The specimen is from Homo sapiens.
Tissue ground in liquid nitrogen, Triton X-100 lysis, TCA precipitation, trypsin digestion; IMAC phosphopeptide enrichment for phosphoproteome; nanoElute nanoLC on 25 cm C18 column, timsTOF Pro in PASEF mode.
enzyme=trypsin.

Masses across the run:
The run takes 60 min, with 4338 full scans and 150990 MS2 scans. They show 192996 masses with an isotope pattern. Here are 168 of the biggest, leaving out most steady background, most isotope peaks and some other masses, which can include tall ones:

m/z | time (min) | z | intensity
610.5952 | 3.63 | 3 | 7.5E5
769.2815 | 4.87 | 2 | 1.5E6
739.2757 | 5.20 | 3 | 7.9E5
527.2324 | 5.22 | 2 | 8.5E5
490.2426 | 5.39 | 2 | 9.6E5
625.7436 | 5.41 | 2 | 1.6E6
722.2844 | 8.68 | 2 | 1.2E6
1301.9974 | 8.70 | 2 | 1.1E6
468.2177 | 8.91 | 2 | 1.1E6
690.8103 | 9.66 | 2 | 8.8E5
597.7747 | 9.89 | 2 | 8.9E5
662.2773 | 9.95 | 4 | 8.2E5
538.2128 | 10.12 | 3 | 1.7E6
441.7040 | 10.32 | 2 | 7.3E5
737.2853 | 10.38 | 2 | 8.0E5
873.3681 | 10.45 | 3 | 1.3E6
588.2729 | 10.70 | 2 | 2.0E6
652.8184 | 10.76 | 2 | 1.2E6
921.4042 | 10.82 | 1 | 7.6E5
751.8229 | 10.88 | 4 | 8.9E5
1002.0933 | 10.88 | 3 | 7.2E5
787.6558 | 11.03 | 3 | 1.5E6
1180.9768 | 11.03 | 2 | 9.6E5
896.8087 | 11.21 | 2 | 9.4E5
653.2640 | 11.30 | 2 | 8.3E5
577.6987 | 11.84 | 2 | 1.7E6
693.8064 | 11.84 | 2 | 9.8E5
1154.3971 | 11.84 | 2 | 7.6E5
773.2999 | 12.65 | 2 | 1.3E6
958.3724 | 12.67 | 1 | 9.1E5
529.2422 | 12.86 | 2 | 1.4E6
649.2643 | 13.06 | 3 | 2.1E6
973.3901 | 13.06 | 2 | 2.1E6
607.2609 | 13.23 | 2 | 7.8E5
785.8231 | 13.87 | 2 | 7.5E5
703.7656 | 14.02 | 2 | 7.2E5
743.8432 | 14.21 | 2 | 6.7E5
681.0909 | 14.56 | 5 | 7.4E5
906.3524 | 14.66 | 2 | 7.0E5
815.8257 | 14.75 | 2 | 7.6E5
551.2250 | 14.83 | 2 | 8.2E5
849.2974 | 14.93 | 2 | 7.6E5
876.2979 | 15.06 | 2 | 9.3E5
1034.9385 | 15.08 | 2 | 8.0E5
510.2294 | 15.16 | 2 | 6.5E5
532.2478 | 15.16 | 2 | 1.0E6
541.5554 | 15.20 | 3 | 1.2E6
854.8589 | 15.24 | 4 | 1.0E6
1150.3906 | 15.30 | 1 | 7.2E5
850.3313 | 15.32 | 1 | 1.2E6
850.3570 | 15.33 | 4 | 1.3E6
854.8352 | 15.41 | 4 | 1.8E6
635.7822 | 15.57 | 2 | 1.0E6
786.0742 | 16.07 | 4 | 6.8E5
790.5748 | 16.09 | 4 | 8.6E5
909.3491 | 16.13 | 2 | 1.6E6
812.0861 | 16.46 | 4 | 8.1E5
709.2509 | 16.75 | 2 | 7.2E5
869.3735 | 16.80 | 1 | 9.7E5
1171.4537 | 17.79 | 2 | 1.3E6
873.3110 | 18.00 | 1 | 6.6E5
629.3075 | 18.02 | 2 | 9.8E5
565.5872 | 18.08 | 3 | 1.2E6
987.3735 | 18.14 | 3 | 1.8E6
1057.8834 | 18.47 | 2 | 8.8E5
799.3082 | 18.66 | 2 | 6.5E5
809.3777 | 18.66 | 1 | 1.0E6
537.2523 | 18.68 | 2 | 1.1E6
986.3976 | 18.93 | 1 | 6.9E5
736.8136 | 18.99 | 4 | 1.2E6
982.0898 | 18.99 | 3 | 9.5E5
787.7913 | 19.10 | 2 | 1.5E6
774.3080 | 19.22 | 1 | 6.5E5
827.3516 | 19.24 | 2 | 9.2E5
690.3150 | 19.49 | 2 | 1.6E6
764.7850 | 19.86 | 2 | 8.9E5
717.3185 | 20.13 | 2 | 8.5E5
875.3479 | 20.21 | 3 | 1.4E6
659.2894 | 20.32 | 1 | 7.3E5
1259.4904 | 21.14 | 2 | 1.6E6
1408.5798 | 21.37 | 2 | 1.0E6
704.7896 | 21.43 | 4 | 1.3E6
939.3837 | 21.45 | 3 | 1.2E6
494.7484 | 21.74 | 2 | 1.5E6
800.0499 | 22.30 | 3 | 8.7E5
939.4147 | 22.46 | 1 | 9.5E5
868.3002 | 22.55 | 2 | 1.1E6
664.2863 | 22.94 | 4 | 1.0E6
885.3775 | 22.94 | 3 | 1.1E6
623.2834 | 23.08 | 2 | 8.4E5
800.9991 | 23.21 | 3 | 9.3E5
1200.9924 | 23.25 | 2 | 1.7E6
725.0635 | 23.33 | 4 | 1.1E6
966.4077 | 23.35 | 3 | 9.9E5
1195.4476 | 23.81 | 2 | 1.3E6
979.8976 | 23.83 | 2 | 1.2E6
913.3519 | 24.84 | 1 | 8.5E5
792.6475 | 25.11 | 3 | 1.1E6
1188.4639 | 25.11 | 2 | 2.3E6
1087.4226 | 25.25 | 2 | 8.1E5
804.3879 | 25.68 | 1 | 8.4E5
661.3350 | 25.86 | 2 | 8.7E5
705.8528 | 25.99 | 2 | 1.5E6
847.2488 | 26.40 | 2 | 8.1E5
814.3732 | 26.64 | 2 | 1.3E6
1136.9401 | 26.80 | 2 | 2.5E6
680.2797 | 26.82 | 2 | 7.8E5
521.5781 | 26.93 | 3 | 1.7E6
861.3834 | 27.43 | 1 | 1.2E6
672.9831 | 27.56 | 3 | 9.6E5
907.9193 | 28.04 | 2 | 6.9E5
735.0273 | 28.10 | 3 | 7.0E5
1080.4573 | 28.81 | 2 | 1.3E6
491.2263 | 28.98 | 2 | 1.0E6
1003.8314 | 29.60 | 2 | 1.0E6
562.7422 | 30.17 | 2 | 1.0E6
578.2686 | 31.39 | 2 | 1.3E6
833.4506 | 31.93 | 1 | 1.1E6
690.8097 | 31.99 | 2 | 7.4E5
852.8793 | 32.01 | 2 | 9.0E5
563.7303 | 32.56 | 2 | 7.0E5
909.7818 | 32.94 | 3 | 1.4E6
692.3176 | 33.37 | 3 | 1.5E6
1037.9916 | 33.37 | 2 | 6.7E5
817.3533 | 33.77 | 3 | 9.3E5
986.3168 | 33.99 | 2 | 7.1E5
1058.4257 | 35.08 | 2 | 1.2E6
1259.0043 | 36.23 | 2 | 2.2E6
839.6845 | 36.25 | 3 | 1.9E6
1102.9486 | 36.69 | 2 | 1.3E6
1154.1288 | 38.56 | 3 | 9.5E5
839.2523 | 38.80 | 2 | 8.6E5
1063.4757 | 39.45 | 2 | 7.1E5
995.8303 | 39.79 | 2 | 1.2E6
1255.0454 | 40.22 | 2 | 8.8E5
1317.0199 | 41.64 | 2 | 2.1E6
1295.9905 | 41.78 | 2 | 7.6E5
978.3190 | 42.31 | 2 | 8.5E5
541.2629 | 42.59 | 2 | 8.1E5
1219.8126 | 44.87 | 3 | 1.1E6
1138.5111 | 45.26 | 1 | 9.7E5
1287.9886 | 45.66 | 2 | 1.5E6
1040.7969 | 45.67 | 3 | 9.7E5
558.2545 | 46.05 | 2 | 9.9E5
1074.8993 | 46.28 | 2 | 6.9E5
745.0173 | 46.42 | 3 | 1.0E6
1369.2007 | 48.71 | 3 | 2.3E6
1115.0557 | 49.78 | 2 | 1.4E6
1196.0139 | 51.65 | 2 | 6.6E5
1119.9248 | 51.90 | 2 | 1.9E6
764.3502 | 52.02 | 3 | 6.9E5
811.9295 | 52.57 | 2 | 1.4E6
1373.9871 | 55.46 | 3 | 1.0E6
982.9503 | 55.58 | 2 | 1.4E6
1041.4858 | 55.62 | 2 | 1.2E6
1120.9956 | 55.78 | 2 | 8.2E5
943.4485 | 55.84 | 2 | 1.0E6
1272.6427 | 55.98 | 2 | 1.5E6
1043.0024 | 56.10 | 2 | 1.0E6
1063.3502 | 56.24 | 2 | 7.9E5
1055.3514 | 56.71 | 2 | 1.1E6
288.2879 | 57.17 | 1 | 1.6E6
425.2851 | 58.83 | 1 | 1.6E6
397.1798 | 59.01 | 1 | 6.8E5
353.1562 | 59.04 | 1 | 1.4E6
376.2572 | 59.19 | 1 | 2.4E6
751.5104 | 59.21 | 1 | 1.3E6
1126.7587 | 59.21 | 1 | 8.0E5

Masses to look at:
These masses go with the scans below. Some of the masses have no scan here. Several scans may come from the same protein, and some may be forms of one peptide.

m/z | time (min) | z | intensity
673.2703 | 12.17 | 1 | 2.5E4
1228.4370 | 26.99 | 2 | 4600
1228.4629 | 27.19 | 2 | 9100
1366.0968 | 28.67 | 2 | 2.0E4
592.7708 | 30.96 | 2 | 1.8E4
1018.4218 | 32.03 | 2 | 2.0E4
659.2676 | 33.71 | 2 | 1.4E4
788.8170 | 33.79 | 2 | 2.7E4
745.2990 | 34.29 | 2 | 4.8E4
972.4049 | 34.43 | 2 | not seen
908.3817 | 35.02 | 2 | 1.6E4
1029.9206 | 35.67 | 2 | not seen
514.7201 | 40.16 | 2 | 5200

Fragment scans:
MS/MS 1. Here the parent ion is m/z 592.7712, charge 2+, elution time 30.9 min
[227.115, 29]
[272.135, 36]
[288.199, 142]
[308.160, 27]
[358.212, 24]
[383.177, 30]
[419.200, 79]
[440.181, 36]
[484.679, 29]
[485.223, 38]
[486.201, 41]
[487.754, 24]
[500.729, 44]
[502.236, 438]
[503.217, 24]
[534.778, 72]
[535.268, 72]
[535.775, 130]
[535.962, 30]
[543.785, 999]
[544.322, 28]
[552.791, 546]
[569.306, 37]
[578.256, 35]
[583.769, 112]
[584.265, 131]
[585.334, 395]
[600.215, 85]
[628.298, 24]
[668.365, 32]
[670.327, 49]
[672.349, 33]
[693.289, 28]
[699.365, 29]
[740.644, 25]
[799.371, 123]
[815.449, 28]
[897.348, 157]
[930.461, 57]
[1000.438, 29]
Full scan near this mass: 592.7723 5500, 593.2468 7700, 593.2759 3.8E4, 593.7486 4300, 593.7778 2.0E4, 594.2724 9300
Best match: RDFT(ph)PAELR, very strong
Source protein: Membrane-associated progesterone receptor component 1 (PGRMC1, O00264)
Assigned peaks:
mz,ion
272.14,b2
288.20,y2
419.20,b3
502.24,b4-H3PO4
543.79,prec-H3PO4^2
583.77,prec-H2O^2
584.27,prec-NH3^2
585.33,y5
600.22,b4
668.37,y6-H3PO4
670.33,b6-H3PO4
799.37,b7-H3PO4
815.45,y7-H3PO4
897.35,b7
930.46,y8-H3PO4

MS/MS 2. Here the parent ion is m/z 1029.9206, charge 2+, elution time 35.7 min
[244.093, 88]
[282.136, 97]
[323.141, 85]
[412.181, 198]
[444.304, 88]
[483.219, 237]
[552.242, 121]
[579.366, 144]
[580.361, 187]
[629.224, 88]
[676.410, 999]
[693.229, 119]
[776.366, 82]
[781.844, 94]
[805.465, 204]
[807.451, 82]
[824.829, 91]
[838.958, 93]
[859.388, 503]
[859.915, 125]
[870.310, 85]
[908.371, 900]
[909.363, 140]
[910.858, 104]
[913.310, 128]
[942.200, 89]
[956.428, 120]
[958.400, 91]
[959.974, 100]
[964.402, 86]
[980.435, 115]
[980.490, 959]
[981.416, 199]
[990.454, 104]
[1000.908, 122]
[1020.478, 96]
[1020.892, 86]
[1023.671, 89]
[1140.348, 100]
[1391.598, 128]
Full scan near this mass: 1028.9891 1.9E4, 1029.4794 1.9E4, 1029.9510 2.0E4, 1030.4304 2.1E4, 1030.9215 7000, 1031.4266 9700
Best match: DQPAASGDS(ph)DDDEPPPLPR, strong; or DQPAAS(ph)GDSDDDEPPPLPR, very weak
Source protein: Membrane-associated progesterone receptor component 1 (PGRMC1, O00264)
Assigned peaks, taking the likeliest candidate:
mz,ion
244.09,b2
323.14,b3-H2O
412.18,b4
483.22,b5
552.24,b6-H2O
579.37,y5
676.41,y6
805.47,y7
859.39,y17-H3PO4^2
908.37,y17^2
1391.60,y13-H3PO4

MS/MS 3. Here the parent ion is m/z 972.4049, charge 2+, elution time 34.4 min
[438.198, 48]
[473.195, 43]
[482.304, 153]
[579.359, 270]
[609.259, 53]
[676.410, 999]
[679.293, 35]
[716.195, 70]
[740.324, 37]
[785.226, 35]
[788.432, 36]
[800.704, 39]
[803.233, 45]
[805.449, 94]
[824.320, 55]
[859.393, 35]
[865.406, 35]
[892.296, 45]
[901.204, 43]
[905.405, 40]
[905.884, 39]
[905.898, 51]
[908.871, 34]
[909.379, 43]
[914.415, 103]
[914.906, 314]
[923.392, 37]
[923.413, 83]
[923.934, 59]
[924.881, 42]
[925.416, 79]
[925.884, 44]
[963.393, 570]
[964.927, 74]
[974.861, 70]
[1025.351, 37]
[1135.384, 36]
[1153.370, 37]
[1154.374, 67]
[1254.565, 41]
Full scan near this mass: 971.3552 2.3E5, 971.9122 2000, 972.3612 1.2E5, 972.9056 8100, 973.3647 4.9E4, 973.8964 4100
Compared with scan 2, this peptide measures about 115.03 Da lighter. The peaks in common include that scan's y5, y6 and y7.
Best match: QPAASGDS(ph)DDDEPPPLPR, moderate; or QPAAS(ph)GDSDDDEPPPLPR, very weak
Source protein: Membrane-associated progesterone receptor component 1 (PGRMC1, O00264)
Assigned peaks, taking the likeliest candidate:
mz,ion
438.20,b5-NH3
482.30,y4
579.36,y5
609.26,b7-H2O
676.41,y6
788.43,y7-NH3
805.45,y7
824.32,y15^2
923.41,prec-H3PO4^2
963.39,prec-H2O^2

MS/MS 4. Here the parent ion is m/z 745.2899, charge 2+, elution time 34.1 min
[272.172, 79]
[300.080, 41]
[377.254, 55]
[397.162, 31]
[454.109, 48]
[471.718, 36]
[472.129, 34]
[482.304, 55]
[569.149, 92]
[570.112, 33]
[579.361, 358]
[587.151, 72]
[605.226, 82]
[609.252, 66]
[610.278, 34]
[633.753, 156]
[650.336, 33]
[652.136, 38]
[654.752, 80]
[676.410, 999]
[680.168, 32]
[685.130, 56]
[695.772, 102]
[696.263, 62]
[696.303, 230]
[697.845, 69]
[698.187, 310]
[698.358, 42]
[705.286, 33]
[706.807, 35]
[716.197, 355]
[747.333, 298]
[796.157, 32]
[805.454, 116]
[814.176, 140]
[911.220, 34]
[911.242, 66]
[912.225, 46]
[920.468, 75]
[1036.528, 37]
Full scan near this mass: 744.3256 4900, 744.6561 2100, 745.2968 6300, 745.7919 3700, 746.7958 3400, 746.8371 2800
Relative to scan 2, the neutral mass is about 569.26 Da lighter. Recurring here: that scan's y5, y6 and y7.
Best match: GDS(ph)DDDEPPPLPR, very strong
Source protein: Membrane-associated progesterone receptor component 1 (PGRMC1, O00264)
Assigned peaks:
mz,ion
272.17,y2
472.13,b5-H3PO4
482.30,y4
570.11,b5
579.36,y5
587.15,b6-H3PO4
610.28,y11-H3PO4^2
676.41,y6
685.13,b6
696.30,prec-H3PO4^2
716.20,b7-H3PO4
796.16,b7-H2O
805.45,y7
814.18,b7
911.22,b8
920.47,y8

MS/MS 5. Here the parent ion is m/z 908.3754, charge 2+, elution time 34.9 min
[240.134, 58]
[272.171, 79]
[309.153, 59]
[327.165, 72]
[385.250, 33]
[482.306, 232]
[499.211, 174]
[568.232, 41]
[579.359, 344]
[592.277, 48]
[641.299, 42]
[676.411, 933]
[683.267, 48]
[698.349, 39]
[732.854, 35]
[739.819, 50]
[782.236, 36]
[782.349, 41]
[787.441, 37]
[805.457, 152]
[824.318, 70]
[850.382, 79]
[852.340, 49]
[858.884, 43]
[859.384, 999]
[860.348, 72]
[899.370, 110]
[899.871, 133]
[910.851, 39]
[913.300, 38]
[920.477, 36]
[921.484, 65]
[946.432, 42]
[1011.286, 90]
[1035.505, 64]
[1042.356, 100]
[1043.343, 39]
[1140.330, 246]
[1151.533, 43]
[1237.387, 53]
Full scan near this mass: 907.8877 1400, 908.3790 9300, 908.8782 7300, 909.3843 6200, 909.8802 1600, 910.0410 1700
Against scan 2, this peptide measures about 243.09 Da lighter. Shared peaks include scan 2's y5, y6 and y7. Shifted by that mass: scan 2's b5 to 240.13 (b3 here).
Best match: PAASGDS(ph)DDDEPPPLPR, very strong
Source protein: Membrane-associated progesterone receptor component 1 (PGRMC1, O00264)
Assigned peaks:
mz,ion
240.13,b3
272.17,y2
309.15,b4-H2O
327.17,b4
385.25,y3
482.31,y4
499.21,b6
568.23,b7-H3PO4
579.36,y5
676.41,y6
683.27,b8-H3PO4
739.82,y14-H3PO4^2
787.44,y7-H2O
805.46,y7
824.32,y15^2
859.38,prec-H3PO4^2
899.37,prec-H2O^2
899.87,prec-NH3^2
913.30,b10-H3PO4
920.48,y8
1011.29,b10
1035.51,y9
1042.36,b11-H3PO4
1140.33,b11
1237.39,b12

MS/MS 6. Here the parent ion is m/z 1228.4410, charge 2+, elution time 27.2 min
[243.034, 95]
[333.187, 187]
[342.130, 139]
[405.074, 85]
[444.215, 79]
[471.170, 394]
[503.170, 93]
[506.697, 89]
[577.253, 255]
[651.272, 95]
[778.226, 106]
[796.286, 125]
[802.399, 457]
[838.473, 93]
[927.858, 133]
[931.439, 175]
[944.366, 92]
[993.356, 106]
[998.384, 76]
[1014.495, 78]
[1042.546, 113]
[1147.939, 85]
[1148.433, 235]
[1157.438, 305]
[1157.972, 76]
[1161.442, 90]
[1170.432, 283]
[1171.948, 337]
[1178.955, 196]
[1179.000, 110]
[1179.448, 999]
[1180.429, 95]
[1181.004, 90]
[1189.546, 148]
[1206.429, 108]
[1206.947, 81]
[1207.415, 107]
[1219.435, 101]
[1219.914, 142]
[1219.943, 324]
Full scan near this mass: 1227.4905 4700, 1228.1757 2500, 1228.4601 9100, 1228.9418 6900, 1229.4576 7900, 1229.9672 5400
Best match: EGEEPTVY(ph)S(ph)DEEEPKDESAR, weak; or EGEEPT(ph)VYS(ph)DEEEPKDESAR, very weak; or EGEEPT(ph)VY(ph)SDEEEPKDESAR, very weak
Source protein: Membrane-associated progesterone receptor component 1 (PGRMC1, O00264)
Assigned peaks, taking the likeliest candidate:
mz,ion
333.19,y3
444.22,y4-H2O
577.25,y5
802.40,y7
931.44,y8
1179.45,prec-H3PO4^2
1219.44,prec-H2O^2
1219.94,prec-NH3^2

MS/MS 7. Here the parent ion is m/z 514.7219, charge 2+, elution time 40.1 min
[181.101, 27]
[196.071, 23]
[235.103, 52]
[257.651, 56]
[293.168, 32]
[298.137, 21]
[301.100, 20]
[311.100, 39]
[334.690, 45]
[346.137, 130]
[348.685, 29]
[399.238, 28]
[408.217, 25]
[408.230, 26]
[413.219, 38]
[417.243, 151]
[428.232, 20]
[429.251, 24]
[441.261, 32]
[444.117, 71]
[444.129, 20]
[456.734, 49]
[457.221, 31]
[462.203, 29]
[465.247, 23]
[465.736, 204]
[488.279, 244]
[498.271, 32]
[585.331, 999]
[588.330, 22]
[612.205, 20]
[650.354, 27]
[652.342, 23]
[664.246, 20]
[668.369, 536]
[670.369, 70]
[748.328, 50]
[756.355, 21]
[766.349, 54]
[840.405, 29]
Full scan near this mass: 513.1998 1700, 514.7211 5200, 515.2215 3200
Best match: DFT(ph)PAELR, very strong
Source protein: Membrane-associated progesterone receptor component 1 (PGRMC1, O00264)
Assigned peaks:
mz,ion
235.10,a2
293.17,y5^2
298.14,PAE internal
334.69,y6-H3PO4^2
346.14,b3-H3PO4
399.24,y3-H2O
408.23,y7-H3PO4^2
417.24,y3
444.12,b3
457.22,y7^2
465.74,prec-H3PO4^2
488.28,y4
585.33,y5
612.21,b5
668.37,y6-H3PO4
748.33,y6-H2O
756.36,b7-H3PO4
766.35,y6

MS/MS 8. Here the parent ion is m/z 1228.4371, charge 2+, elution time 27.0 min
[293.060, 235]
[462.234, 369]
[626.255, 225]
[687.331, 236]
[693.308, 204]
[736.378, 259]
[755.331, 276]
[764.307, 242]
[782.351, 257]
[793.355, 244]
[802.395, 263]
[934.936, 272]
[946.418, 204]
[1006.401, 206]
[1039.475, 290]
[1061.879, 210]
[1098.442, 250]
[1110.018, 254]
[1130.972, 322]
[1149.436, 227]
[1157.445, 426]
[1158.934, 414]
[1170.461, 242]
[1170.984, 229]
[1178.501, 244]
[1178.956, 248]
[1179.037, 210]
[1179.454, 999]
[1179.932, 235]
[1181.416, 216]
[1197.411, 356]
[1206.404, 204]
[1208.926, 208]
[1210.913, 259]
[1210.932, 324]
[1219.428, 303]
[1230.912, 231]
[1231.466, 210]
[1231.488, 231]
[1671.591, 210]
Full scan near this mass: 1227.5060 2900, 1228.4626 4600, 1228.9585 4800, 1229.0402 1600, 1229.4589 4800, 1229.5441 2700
Best match: EGEEPTVY(ph)S(ph)DEEEPKDESAR, very weak; or EGEEPT(ph)VYS(ph)DEEEPKDESAR, very weak; or EGEEPT(ph)VY(ph)SDEEEPKDESAR, very weak
Source protein: Membrane-associated progesterone receptor component 1 (PGRMC1, O00264), if the peptide is right
Assigned peaks, taking the likeliest candidate:
mz,ion
462.23,y4
687.33,y6-H2O
802.40,y7
1006.40,y16^2
1061.88,y17-H2O^2
1179.45,prec-H3PO4^2
1219.43,prec-H2O^2

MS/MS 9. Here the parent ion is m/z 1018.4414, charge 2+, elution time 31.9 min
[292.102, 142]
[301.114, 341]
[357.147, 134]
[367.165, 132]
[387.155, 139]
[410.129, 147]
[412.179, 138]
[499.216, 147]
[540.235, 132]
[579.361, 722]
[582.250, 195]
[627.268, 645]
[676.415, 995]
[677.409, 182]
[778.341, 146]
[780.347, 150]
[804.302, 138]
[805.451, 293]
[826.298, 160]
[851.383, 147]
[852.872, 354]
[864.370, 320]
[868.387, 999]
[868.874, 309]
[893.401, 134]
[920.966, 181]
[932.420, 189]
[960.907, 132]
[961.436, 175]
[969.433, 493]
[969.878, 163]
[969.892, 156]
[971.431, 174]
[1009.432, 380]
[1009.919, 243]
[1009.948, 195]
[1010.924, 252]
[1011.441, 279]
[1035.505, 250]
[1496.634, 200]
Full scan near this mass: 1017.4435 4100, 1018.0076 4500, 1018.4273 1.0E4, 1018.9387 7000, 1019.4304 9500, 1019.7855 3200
Against scan 2, this peptide measures about 22.96 Da lighter. The peaks in common include scan 2's y5, y6 and y7.
Best match: GDQPAASGDSDDDEPPPLPR, strong
Source protein: Membrane-associated progesterone receptor component 1 (PGRMC1, O00264)
Assigned peaks:
mz,ion
301.11,b3
412.18,DQPA internal
540.24,b6
579.36,y5
627.27,b7
676.42,y6
805.45,y7
868.39,y17^2
932.42,y18^2
1009.43,prec-H2O^2
1009.92,prec-NH3^2
1035.51,y9
1496.63,y14

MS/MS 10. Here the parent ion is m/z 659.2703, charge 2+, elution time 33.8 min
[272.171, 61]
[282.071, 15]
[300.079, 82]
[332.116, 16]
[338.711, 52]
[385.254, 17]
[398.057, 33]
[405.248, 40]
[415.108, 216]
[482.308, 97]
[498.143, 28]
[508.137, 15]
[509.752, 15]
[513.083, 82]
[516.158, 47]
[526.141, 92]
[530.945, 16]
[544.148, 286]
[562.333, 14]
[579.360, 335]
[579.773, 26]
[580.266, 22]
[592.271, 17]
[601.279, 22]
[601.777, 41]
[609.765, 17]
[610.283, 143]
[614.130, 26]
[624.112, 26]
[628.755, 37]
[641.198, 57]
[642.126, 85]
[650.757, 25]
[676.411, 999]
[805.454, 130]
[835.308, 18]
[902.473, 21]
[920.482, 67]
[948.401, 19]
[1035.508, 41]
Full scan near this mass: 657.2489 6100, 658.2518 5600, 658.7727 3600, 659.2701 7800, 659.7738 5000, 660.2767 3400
Compared with scan 4, this peptide measures about 172.04 Da lighter. Shared peaks include scan 4's y2, y4, y5, y6, y7 and y8. Shifted by that mass: that scan's b6 to 513.08 (b4 here), b7 to 642.13 (b5 here).
Best match: S(ph)DDDEPPPLPR, very strong
Source protein: Membrane-associated progesterone receptor component 1 (PGRMC1, O00264)
Assigned peaks:
mz,ion
272.17,y2
300.08,b3-H3PO4
338.71,y6^2
385.25,y3
398.06,b3
405.25,PPPL internal
415.11,b4-H3PO4
482.31,y4
513.08,b4
544.15,b5-H3PO4
562.33,y5-NH3
579.36,y5
610.28,prec-H3PO4^2
614.13,a5
624.11,b5-H2O
641.20,b6-H3PO4
642.13,b5
650.76,prec-NH3^2
676.41,y6
805.45,y7
835.31,b8-H3PO4
902.47,y8-H2O
920.48,y8
1035.51,y9

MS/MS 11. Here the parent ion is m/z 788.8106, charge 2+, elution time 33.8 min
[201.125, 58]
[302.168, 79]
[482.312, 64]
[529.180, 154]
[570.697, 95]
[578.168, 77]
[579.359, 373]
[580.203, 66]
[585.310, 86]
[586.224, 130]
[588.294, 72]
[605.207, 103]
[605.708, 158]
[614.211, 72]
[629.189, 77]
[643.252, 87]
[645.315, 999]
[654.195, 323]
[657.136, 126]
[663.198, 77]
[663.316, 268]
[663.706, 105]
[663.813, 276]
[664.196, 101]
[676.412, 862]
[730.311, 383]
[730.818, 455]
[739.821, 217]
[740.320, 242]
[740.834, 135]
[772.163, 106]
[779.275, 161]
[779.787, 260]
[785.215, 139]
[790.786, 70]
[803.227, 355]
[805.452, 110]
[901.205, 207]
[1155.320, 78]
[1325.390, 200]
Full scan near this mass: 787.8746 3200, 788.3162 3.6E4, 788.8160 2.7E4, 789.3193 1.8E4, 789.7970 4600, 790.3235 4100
Relative to scan 4, the neutral mass is about 87.04 Da heavier. Recurring here: that scan's y5, y6 and y7. Moved by the same mass: that scan's b6 to 772.16 (b7 here), b7 to 901.21 (b8 here).
Best match: SGDS(ph)DDDEPPPLPR, weak; or S(ph)GDSDDDEPPPLPR, very weak
Source protein: Membrane-associated progesterone receptor component 1 (PGRMC1, O00264)
Assigned peaks, taking the likeliest candidate:
mz,ion
579.36,y5
657.14,b6
676.41,y6
739.82,prec-H3PO4^2
740.32,prec-H3PO4^2 13C
772.16,b7
803.23,b8-H3PO4
805.45,y7
901.21,b8

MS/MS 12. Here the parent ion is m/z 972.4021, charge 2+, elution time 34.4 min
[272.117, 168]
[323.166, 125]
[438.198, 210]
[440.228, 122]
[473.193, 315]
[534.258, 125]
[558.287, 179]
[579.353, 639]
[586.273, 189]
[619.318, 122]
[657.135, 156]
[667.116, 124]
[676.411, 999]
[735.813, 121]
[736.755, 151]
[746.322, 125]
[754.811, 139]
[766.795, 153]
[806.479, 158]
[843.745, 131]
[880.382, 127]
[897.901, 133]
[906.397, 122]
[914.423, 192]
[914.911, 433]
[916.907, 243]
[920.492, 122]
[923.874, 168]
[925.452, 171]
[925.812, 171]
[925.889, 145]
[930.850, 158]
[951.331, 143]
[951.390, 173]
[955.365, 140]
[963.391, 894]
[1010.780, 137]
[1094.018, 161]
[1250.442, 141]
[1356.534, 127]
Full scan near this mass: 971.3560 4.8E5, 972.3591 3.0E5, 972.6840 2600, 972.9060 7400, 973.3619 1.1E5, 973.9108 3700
Against scan 5, the neutral mass is about 128.05 Da heavier. Recurring here: scan 5's y5, y6 and y8.
Best match: QPAASGDS(ph)DDDEPPPLPR, weak; or QPAAS(ph)GDSDDDEPPPLPR, very weak
Source protein: Membrane-associated progesterone receptor component 1 (PGRMC1, O00264), if the peptide is right
Assigned peaks, taking the likeliest candidate:
mz,ion
438.20,b5-NH3
579.35,y5
676.41,y6
920.49,y8
963.39,prec-H2O^2

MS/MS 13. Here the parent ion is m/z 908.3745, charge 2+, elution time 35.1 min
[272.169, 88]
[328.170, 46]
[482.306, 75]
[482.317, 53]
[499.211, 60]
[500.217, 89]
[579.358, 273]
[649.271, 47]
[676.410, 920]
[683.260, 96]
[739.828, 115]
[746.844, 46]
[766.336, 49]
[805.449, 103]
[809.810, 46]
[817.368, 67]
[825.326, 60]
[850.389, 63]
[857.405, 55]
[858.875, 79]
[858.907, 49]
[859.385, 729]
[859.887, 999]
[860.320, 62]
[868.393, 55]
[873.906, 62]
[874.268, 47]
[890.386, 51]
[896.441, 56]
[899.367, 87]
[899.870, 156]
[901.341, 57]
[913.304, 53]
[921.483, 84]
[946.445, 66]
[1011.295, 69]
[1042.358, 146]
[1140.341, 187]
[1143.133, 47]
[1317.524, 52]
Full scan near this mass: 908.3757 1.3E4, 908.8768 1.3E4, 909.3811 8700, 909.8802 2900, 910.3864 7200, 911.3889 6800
Same precursor as scan 5 and at about the same time. Recurring here: that scan's b6, b10, b11, y2, y4, y5, y6 and y7.
Best match: PAASGDS(ph)DDDEPPPLPR, very strong
Source protein: Membrane-associated progesterone receptor component 1 (PGRMC1, O00264)
Assigned peaks:
mz,ion
272.17,y2
482.31,y4
499.21,b6
579.36,y5
676.41,y6
683.26,b8-H3PO4
739.83,y14-H3PO4^2
805.45,y7
859.39,prec-H3PO4^2
859.89,prec-H3PO4^2 13C
899.37,prec-H2O^2
899.87,prec-H2O^2 13C
913.30,b10-H3PO4
1011.30,b10
1042.36,b11-H3PO4
1140.34,b11
1317.52,y11

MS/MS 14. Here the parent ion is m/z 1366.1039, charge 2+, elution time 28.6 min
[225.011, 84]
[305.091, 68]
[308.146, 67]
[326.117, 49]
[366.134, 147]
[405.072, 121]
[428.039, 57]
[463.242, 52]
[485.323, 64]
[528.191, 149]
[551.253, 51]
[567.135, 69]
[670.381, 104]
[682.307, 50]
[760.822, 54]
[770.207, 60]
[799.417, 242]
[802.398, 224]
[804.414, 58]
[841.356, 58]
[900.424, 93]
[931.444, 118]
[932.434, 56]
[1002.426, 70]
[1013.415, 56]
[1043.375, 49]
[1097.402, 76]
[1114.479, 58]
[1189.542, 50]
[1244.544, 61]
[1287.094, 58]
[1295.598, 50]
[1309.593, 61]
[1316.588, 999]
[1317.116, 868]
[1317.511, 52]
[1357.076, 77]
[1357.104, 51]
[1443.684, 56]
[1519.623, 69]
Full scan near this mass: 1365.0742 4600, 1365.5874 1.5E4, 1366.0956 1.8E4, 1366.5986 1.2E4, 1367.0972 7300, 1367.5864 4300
Best match: LLKEGEEPTVYS(ph)DEEEPKDESAR at M+1, weak; or LLKEGEEPT(ph)VYSDEEEPKDESAR at M+1, very weak
Source protein: Membrane-associated progesterone receptor component 1 (PGRMC1, O00264)
Assigned peaks, taking the likeliest candidate:
mz,ion
670.38,b6
799.42,b7
802.40,y7
931.44,y8
1013.42,b17^2
1189.54,y10
1357.10,prec-NH3^2
1443.68,b13-H3PO4

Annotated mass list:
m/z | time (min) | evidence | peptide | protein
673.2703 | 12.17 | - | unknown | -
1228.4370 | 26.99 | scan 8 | EGEEPTVY(ph)S(ph)DEEEPKDESAR (only a guess) | PGRMC1, if the peptide is right
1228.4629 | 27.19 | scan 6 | EGEEPTVY(ph)S(ph)DEEEPKDESAR (site uncertain) | PGRMC1
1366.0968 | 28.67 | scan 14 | LLKEGEEPTVYS(ph)DEEEPKDESAR at M+1 (site uncertain) | PGRMC1
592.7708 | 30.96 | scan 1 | RDFT(ph)PAELR | PGRMC1
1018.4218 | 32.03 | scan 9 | GDQPAASGDSDDDEPPPLPR | PGRMC1
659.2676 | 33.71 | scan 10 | S(ph)DDDEPPPLPR | PGRMC1
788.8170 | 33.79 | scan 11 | SGDS(ph)DDDEPPPLPR (site uncertain) | PGRMC1
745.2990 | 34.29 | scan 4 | GDS(ph)DDDEPPPLPR | PGRMC1
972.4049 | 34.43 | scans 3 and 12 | QPAASGDS(ph)DDDEPPPLPR (site uncertain) | PGRMC1
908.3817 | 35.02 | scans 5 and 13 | PAASGDS(ph)DDDEPPPLPR | PGRMC1
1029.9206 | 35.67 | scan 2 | DQPAASGDS(ph)DDDEPPPLPR (site uncertain) | PGRMC1
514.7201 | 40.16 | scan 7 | DFT(ph)PAELR | PGRMC1

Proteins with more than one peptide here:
- Scans 1, 2, 3, 4, 5, 6, 7, 9, 10, 11, 13 and 14: 11 peptides of Membrane-associated progesterone receptor component 1 (PGRMC1, O00264). These scans cover residues 48-67, 71-79 and 170-192 of its 195 residues. Scans 8 and 12 may belong here too.